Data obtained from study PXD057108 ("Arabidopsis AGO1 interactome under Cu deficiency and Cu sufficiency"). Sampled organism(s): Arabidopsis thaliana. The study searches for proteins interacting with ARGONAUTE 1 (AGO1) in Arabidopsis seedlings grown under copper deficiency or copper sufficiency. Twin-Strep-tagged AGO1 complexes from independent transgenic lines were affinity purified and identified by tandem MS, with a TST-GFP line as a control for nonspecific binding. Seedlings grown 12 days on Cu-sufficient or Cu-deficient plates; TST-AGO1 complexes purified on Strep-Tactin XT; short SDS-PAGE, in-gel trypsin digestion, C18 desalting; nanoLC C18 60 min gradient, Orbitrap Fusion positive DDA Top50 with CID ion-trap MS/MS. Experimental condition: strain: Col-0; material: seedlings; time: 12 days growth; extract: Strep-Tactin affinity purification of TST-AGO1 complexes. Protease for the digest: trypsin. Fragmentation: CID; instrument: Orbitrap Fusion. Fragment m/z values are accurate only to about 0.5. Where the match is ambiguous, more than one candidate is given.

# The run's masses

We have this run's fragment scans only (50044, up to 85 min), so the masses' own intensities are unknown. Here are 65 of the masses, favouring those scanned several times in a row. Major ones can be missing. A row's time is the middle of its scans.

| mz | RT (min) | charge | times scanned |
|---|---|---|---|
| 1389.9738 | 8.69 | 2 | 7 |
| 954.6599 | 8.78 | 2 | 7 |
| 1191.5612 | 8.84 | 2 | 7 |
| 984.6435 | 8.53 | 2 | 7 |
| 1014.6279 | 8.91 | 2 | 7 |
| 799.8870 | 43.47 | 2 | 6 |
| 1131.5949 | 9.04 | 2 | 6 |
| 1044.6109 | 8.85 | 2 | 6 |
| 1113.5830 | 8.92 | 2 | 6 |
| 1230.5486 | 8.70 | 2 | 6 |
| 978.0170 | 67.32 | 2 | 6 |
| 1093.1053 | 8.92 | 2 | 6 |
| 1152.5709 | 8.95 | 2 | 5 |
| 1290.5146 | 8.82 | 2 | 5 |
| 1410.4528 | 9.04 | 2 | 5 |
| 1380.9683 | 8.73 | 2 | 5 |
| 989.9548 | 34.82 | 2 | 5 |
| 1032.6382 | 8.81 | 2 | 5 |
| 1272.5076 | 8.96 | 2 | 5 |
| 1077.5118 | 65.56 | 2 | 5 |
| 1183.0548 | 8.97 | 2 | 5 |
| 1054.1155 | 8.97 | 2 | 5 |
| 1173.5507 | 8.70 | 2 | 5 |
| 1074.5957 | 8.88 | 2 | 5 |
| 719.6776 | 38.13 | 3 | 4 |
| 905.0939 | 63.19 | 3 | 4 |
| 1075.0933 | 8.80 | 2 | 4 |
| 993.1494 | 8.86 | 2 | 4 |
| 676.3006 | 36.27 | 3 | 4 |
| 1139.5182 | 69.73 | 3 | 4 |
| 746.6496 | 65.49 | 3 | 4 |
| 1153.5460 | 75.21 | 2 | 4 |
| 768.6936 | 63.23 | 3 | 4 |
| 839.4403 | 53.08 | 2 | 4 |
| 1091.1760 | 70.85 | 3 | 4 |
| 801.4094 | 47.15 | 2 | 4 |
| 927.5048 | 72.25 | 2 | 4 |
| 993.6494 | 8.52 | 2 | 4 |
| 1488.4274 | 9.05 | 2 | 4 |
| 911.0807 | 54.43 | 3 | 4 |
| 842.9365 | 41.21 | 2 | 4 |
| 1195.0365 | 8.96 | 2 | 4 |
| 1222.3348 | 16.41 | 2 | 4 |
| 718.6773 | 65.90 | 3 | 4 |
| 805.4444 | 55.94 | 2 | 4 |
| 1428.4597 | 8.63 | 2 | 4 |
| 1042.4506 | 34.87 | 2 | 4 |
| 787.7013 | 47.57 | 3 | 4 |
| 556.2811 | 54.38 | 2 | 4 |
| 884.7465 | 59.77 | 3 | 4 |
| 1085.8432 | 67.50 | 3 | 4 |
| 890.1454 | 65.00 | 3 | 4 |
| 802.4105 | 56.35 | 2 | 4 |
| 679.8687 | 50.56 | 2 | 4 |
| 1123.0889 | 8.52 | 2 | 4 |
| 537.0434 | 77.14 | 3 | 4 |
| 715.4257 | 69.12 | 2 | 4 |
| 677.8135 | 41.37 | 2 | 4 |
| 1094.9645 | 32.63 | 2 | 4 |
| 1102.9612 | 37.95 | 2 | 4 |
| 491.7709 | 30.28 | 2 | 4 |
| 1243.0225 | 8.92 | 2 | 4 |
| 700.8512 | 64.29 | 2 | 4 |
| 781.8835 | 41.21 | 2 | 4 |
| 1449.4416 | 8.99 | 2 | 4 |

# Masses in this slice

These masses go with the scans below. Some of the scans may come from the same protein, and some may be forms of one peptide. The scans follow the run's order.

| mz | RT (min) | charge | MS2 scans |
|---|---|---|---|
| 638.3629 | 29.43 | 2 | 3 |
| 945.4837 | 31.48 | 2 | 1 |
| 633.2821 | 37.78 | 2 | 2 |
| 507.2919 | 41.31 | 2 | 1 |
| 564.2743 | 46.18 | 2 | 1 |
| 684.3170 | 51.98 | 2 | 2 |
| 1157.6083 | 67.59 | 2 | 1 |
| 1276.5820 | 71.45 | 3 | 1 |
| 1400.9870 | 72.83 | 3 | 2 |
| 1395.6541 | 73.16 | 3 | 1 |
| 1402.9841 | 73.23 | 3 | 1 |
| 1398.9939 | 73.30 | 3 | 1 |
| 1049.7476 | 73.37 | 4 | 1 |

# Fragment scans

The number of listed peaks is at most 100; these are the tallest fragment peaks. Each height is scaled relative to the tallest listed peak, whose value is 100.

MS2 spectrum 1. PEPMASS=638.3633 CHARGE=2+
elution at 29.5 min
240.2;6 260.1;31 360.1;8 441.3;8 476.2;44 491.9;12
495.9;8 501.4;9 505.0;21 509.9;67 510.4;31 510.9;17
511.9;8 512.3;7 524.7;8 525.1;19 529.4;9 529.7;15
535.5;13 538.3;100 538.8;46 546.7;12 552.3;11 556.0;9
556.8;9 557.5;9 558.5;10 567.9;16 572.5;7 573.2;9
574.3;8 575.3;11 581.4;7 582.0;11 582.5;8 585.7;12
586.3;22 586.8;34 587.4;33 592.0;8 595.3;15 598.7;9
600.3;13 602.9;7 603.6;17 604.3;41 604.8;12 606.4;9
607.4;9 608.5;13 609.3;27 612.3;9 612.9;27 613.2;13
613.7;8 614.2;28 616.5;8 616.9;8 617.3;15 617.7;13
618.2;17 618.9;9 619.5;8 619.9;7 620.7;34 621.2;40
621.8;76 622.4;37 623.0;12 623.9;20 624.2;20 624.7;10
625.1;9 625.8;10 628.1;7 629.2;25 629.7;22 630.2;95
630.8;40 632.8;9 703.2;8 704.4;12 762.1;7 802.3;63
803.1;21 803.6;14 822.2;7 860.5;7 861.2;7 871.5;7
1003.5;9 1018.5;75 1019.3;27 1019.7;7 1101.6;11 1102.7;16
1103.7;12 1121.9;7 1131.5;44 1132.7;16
Identified fragments: none
Peptide call: none found

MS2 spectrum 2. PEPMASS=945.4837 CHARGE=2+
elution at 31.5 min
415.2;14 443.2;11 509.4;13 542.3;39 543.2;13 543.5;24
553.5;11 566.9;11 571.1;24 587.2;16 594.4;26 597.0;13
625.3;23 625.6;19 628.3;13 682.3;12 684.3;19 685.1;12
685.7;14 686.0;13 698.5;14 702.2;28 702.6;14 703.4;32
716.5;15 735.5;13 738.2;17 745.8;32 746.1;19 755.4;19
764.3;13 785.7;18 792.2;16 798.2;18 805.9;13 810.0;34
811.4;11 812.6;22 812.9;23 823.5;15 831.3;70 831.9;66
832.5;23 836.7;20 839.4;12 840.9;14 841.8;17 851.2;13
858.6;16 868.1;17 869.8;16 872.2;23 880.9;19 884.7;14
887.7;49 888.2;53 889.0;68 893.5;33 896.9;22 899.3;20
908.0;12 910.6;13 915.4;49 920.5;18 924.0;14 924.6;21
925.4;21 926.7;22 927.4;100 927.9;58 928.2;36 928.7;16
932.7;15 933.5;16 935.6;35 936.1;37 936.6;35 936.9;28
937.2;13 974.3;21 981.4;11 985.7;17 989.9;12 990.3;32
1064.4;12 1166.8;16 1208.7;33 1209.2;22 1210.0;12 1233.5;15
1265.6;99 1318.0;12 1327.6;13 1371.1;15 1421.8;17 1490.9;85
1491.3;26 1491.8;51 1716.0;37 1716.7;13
Identified fragments:
y11	1208.7
y12 +G	1265.6
y14 +PK	1490.9
y14^2+	745.8
y15^2+ +K	810.0
b6	625.6
b17	1716.0
precursor-H2O^2+	936.1
Peptide call: TVAKPKGPSGSPWYGSDR [fairly confident]

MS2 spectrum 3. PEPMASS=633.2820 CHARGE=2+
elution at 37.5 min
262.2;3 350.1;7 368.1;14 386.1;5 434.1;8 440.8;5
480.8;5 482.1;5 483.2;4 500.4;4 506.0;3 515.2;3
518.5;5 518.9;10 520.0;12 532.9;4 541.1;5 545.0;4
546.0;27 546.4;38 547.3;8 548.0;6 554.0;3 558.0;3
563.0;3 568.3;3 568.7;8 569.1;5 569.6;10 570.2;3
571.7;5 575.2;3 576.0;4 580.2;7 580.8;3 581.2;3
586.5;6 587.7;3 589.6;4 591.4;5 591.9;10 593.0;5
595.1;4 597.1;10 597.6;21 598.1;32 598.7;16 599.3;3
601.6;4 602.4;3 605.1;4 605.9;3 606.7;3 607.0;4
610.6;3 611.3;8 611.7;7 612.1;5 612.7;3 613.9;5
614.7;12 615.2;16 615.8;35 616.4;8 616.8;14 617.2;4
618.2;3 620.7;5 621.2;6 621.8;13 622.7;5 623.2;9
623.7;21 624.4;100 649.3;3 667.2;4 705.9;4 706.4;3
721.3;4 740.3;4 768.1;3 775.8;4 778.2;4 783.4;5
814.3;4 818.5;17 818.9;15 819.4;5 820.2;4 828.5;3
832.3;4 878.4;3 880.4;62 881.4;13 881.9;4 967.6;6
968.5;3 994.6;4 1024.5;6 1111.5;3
Identified fragments:
y4	434.1
y5 +Y	597.1
y7 +PW	880.4
y9 +GS	1024.5
y10 +S	1111.5
b5	386.1
b8 +PWY	832.3
b5-H2O	368.1
b8-H2O	814.3
precursor-H2O^2+	624.4
y7 isotope	881.4
Peptide call: GPSGSPWYGSDR [confident]

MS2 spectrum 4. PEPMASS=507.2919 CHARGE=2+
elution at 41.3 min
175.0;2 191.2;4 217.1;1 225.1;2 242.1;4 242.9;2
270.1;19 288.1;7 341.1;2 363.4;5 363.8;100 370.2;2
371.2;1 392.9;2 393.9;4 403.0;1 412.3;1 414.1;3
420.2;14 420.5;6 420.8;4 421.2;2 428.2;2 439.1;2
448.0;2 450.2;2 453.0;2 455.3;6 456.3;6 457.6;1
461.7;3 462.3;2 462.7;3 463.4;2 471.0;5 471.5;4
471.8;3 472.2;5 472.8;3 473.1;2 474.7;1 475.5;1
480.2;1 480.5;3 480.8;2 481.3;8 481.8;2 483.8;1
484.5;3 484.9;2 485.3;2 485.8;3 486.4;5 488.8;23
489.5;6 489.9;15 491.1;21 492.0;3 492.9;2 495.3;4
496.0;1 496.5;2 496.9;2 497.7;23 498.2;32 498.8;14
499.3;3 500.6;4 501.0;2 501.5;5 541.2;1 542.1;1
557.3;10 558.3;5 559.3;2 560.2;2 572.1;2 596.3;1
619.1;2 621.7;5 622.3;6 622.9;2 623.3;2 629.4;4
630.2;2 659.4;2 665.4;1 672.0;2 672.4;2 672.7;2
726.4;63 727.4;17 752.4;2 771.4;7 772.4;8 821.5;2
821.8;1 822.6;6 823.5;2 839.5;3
Identified fragments:
y7	629.4
y8 +P	726.4
y8^2+	363.8
y9^2+ +L	420.2
b6-H2O	481.3
b3-H2O or y2-H2O	270.1
precursor-H2O^2+	498.2
y7 isotope	630.2
y8 isotope	727.4
Peptide call: SSLPGGGGLIR [confident]

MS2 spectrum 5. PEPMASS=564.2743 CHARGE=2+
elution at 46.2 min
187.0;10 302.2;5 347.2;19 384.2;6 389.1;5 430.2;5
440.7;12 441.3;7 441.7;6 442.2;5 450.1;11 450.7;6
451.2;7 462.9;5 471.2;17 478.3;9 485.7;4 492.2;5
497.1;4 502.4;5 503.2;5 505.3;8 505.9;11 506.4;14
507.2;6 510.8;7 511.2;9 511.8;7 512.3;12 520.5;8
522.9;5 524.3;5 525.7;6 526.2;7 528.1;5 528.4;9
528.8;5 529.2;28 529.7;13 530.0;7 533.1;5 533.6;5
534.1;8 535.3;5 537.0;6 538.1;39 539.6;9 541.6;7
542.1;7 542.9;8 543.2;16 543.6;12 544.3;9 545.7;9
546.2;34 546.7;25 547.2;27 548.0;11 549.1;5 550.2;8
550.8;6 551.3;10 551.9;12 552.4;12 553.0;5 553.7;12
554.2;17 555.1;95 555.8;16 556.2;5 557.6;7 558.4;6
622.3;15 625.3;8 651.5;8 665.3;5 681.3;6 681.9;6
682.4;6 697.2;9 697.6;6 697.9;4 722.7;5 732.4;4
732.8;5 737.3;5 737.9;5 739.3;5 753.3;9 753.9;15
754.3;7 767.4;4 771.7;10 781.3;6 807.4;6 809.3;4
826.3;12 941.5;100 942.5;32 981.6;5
Identified fragments:
y3 +SIK	347.2
y4 +M	478.3
y5 +F	625.3
y6 +N	739.3
y7 +S	826.3
y8 +D	941.5
y8^2+	471.2
b2 +SV	187.0
b3 +D	302.2
b4 +S	389.1
b7 +NFM	781.3
precursor-H2O^2+	555.1
y8 isotope	942.5
Peptide call: SVDSNFMSIK [confident]

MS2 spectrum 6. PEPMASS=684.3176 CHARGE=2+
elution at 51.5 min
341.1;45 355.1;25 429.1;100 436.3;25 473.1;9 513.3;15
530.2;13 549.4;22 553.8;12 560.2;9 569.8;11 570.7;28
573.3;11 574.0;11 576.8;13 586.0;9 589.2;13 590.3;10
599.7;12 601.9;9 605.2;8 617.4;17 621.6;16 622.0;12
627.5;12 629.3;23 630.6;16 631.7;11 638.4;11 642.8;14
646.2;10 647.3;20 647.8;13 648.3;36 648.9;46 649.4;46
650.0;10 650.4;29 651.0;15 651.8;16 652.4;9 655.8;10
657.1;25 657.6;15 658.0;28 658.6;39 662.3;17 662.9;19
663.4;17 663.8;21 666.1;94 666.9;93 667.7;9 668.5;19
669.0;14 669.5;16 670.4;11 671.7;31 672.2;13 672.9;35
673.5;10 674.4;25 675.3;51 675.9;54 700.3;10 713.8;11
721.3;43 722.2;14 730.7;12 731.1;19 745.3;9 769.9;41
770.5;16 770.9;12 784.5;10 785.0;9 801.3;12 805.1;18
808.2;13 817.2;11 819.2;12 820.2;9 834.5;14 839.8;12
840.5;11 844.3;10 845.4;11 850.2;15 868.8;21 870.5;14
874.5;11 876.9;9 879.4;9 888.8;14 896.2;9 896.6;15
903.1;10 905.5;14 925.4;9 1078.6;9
Identified fragments:
y3 +FNR	436.3
y4 +L	549.4
y6 +AT	721.3
y9 +EEV	1078.6
b5	647.3
b7 +AT	819.2
b4-H2O	530.2
b5-H2O	629.3
b6-H2O	700.3
precursor-H2O^2+	675.3
y6 isotope	722.2
Peptide call: EC[Carbamidomethyl]EEVATLFNR [leaning]

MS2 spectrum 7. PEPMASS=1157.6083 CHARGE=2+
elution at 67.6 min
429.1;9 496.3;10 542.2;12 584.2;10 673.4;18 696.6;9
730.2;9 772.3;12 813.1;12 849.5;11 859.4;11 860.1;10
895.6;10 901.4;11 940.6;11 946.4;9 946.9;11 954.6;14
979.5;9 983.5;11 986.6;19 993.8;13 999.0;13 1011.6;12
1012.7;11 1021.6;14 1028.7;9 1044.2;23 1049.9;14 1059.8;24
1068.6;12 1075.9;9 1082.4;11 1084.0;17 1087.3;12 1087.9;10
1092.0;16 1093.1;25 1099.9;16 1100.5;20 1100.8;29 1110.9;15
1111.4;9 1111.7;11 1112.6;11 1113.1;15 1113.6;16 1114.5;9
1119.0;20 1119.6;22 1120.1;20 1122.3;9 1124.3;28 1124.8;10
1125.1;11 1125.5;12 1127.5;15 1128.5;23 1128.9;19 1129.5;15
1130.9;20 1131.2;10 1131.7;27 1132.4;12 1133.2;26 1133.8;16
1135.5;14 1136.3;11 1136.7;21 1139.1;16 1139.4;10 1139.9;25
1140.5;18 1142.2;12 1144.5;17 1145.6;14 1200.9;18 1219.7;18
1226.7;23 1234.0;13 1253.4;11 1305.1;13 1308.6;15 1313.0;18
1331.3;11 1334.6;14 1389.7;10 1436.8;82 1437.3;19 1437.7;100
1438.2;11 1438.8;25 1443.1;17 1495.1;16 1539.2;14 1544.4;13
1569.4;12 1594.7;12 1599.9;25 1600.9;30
Identified fragments: none
Peptide call: not identified

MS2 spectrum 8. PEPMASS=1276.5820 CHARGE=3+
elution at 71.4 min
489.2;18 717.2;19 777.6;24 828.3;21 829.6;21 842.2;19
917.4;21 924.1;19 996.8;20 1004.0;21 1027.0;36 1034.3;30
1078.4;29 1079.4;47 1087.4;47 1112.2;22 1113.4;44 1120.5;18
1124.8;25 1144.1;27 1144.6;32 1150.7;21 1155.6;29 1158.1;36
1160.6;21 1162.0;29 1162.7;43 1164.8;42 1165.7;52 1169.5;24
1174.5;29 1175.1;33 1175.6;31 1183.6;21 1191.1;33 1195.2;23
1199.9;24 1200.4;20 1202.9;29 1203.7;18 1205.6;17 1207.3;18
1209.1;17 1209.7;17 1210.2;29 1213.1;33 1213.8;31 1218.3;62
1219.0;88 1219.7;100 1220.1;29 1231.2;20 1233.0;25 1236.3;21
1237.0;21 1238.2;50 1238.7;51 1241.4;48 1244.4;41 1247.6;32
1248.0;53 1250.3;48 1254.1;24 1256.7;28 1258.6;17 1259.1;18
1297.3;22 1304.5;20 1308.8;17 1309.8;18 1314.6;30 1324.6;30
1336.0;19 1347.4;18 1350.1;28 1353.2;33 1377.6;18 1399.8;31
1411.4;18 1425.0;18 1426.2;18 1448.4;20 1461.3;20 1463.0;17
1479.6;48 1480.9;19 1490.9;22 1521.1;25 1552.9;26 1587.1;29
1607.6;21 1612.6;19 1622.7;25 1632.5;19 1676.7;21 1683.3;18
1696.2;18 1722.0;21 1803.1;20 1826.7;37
Identified fragments:
y9	829.6
y11 +YS	1079.4
y15	1479.6
y16 +Q	1607.6
y23^2+	1213.1
y25^2+ +SD	1314.6
y34^3+	1218.3
y35^3+ +S	1247.6
b11	1200.4
b18^2+	996.8
b21^2+ +LNQ	1174.5
b29^2+	1612.6
b21-H2O^2+	1165.7
b35^2+ or y34^2+	1826.7
Peptide call: SSPADFFTYLASDKNNFSLNQPTSDYSPQGGSNGGR at M+1 [tentative]

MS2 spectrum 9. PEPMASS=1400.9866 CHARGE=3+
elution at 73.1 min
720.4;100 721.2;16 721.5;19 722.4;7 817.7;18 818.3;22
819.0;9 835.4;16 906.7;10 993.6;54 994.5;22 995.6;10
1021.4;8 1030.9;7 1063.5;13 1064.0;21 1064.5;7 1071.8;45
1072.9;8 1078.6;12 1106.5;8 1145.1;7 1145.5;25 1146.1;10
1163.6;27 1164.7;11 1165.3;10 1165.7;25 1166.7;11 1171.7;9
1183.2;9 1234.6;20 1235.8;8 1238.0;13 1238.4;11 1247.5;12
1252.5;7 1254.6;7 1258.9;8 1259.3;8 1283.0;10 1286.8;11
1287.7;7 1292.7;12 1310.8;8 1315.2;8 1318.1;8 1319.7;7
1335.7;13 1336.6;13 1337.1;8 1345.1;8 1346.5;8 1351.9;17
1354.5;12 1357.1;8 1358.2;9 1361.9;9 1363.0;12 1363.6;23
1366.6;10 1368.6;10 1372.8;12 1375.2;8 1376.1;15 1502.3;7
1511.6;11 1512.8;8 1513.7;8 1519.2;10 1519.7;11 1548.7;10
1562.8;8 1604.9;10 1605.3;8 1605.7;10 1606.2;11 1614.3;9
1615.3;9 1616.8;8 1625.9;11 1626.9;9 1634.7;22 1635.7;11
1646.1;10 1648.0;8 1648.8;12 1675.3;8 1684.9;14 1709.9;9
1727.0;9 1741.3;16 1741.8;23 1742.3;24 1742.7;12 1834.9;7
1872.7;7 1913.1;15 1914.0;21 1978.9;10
Identified fragments: none
Peptide call: no reliable match

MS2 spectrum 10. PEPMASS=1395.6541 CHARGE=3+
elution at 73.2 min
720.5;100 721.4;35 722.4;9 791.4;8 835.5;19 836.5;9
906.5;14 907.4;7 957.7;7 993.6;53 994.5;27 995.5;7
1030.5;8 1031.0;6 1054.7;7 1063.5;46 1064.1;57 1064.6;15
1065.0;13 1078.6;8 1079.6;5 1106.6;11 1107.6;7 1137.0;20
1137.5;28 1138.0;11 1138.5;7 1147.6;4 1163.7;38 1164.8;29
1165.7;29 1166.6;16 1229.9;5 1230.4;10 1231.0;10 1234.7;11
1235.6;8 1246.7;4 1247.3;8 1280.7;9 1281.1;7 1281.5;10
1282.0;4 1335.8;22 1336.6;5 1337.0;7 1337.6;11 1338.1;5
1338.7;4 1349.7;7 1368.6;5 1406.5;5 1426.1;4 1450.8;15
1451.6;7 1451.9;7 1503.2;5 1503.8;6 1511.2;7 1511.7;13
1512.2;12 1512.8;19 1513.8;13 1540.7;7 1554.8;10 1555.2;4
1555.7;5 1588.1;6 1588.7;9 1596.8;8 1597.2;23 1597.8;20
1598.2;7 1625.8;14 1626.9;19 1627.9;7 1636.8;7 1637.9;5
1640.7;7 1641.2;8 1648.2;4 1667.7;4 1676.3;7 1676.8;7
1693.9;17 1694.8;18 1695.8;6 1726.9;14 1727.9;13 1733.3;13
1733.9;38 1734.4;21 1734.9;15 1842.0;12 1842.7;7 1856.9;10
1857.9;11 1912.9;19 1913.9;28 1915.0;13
Identified fragments:
y6	720.5
y7 +D	835.5
y8 +A	906.5
y9 +S	993.6
y10 +L	1106.6
y11 +G	1163.7
y12 +A	1234.7
y13 +T	1335.8
y14 +D	1450.8
y15 +W	1636.8
y16 +G	1693.9
y17 +Y	1856.9
y20^2+ +PGD	1063.5
y21^2+ +F	1137.0
y23^2+ +GE	1230.4
y24^2+ +T	1280.7
b10	1078.6
b13 +SPS	1349.7
b14 +Y	1512.8
b15 +L	1625.8
b16 +T	1726.9
b18 +GE	1912.9
b19^2+ +F	1030.5
b23^2+	1246.7
b28^2+	1511.7
b30^2+ +GL	1596.8
b33^2+ +SAD	1733.3
y16-NH3	1676.8
b11-H2O	1147.6
y6 isotope	721.4
y7 isotope	836.5
y8 isotope	907.4
y9 isotope	994.5
b10 isotope	1079.6
y11 isotope	1164.8
y12 isotope	1235.6
y13 isotope	1336.6
b14 isotope	1513.8
y15 isotope	1637.9
y16 isotope	1694.8
b16 isotope	1727.9
y17 isotope	1857.9
b18 isotope	1913.9
Peptide call: VKYLGPFSGESPSYLTGEFPGDYGWDTAGLSADPETFAR [confident]

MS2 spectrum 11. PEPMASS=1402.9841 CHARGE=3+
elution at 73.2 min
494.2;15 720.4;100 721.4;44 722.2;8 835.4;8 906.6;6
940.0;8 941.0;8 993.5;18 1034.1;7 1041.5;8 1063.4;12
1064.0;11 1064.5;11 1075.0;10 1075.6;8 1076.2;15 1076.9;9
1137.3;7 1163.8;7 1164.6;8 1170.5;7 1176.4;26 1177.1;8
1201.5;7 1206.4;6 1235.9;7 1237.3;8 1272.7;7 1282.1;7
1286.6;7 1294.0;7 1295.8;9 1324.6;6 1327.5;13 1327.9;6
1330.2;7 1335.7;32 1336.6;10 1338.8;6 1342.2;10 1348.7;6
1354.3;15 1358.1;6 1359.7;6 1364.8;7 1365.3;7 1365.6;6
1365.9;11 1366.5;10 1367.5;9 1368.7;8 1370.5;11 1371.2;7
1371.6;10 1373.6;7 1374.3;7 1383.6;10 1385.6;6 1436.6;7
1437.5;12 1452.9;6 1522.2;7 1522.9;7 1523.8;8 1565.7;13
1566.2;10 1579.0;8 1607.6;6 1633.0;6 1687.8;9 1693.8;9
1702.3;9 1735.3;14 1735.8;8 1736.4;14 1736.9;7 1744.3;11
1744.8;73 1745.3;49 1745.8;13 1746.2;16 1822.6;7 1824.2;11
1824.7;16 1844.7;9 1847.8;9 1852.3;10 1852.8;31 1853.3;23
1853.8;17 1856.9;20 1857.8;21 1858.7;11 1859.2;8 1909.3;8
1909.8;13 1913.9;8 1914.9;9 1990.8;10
Compared with scan 10, the neutral mass is about 21.99 Da heavier. Recurring here: scan 10's y7, y8, y9, y13, y16, y17, y20^2+ and y21^2+. Moved by the same mass, divided by the ion's charge: that scan's b19^2+ to 1041.5, b28^2+ to 1522.9, b33^2+ to 1744.3.
Identified fragments:
y4	494.2
y6 +PE	720.4
y7 +D	835.4
y8 +A	906.6
y9 +S	993.5
y13	1335.7
y16 +GWD	1693.8
y17 +Y	1856.9
y20^2+ +PGD	1063.4
y21^2+ +F	1137.3
y22^2+ +E	1201.5
y34^2+	1824.2
y35^2+ +G	1852.8
y37^2+ +YL	1990.8
b19^2+	1041.5
b22^2+ +PGD	1176.4
b26^2+	1436.6
b28^2+ +TA	1522.9
b33^2+	1744.3
b11-NH3	1170.5
b33-H2O^2+	1735.3
y6 isotope	721.4
y13 isotope	1336.6
y17 isotope	1857.8
Peptide call: VKYLGPFSGESPSYLTGEFPGDYGWDTAGLSADPETFAR plus a sodium ion in place of a proton (+21.982 Da), site not determined [fairly confident]

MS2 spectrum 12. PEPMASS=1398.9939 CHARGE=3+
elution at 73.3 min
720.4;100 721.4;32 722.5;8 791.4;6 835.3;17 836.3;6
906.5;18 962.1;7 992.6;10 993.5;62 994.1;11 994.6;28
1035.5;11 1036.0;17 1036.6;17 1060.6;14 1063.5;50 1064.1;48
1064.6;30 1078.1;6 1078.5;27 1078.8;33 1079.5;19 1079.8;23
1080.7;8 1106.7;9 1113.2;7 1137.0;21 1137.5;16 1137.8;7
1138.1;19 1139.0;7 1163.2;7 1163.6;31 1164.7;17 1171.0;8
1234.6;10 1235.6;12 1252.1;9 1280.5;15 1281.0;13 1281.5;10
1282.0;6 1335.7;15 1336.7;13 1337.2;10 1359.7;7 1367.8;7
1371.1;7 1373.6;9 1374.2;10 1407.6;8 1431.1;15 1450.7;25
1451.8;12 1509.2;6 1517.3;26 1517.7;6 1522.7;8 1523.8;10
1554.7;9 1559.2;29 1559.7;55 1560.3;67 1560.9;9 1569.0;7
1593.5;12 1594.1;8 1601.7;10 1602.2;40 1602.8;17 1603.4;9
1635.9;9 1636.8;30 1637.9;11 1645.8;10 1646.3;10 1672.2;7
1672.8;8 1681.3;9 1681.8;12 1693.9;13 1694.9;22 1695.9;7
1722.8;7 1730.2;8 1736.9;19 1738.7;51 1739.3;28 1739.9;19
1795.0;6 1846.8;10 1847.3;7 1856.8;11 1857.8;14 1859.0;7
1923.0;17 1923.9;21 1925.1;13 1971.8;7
Identified fragments:
y6	720.4
y7 +D	835.3
y8 +A	906.5
y9 +S	993.5
y10 +L	1106.7
y11 +G	1163.6
y12 +A	1234.6
y13 +T	1335.7
y14 +D	1450.7
y15 +W	1636.8
y16 +G	1693.9
y17 +Y	1856.8
y18 +D	1971.8
y20^2+ +PG	1063.5
y21^2+ +F	1137.0
y25^2+	1337.2
y29^2+	1559.7
b10	1078.5
b13 +PPS	1359.7
b14 +Y	1522.7
b15 +L	1635.9
b16 +T	1736.9
b18 +GE	1923.0
b18^2+	962.1
b19^2+ +F	1035.5
b30^2+	1602.2
b33^2+ +SAD	1738.7
b10-H2O	1060.6
y24^2+ or b24^2+	1280.5
y6 isotope	721.4
y7 isotope	836.3
y11 isotope	1164.7
y13 isotope	1336.7
y14 isotope	1451.8
y15 isotope	1637.9
y17 isotope	1857.8
b18 isotope	1923.9
Peptide call: VKYLGPFSGEPPSYLTGEFPGDYGWDTAGLSADPETFAR [confident]

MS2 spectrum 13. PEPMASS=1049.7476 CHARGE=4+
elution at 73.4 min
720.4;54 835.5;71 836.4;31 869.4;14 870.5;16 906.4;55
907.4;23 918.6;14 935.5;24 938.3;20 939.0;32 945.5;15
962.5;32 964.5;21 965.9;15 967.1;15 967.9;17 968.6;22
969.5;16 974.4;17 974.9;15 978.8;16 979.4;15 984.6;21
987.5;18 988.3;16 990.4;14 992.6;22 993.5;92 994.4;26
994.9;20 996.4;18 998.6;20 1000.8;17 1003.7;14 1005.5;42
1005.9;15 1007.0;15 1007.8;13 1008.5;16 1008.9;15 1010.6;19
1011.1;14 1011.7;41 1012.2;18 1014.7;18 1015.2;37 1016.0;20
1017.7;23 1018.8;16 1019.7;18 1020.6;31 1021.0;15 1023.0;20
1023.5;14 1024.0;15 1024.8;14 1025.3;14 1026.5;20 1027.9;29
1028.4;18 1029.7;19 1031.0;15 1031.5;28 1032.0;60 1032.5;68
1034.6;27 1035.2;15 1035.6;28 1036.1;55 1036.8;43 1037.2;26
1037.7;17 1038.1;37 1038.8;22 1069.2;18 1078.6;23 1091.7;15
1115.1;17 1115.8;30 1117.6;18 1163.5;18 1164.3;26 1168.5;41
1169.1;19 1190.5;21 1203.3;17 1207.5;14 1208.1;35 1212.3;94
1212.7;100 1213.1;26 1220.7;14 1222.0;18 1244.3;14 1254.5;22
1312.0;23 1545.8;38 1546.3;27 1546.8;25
Identified fragments:
y6	720.4
y7 +D	835.5
y8 +A	906.4
y9 +S	993.5
y11 +GL	1163.5
y19^2+	1015.2
b10	1078.6
b19^2+	1035.6
y7 isotope	836.4
y8 isotope	907.4
y9 isotope	994.4
Peptide call: VKYLGPFSGEPPSYLTGEFPGDYGWDTAGLSADPETFAR at M+1 [fairly confident]

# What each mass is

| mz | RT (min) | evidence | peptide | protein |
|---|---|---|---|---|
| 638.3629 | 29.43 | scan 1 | unlabelled | - |
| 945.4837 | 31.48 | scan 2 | TVAKPKGPSGSPWYGSDR | LHCB1.1 (or a close relative) |
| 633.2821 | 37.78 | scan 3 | GPSGSPWYGSDR | LHCB1.1 (or a close relative) |
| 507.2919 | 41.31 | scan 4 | SSLPGGGGLIR | BHLH128 |
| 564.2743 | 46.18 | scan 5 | SVDSNFMSIK | AGD14 |
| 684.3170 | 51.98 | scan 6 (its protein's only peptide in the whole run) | EC[Carbamidomethyl]EEVATLFNR (uncertain) | At1g08370, if the peptide is right (rests on one peptide) |
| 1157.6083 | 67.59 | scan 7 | unlabelled | - |
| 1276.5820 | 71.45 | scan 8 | SSPADFFTYLASDKNNFSLNQPTSDYSPQGGSNGGR at M+1 (uncertain) | BHLH128, if the peptide is right |
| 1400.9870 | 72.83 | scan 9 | unlabelled | - |
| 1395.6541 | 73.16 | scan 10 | VKYLGPFSGESPSYLTGEFPGDYGWDTAGLSADPETFAR | LHCB1.1 (or a close relative) |
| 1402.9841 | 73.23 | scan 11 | VKYLGPFSGESPSYLTGEFPGDYGWDTAGLSADPETFAR, carrying a sodium ion in place of a proton (+21.982 Da) at an undetermined site | LHCB1.1 (or a close relative) |
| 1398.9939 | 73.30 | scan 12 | VKYLGPFSGEPPSYLTGEFPGDYGWDTAGLSADPETFAR | a variant or close relative of LHCB1.1 |
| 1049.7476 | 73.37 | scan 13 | VKYLGPFSGEPPSYLTGEFPGDYGWDTAGLSADPETFAR at M+1 | a variant or close relative of LHCB1.1 |

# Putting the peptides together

- Scans 2, 3, 10, 11, 12 and 13: 4 peptides of Chlorophyll a-b binding protein 2, chloroplastic (LHCB1.1, P0CJ48) or of its close relatives.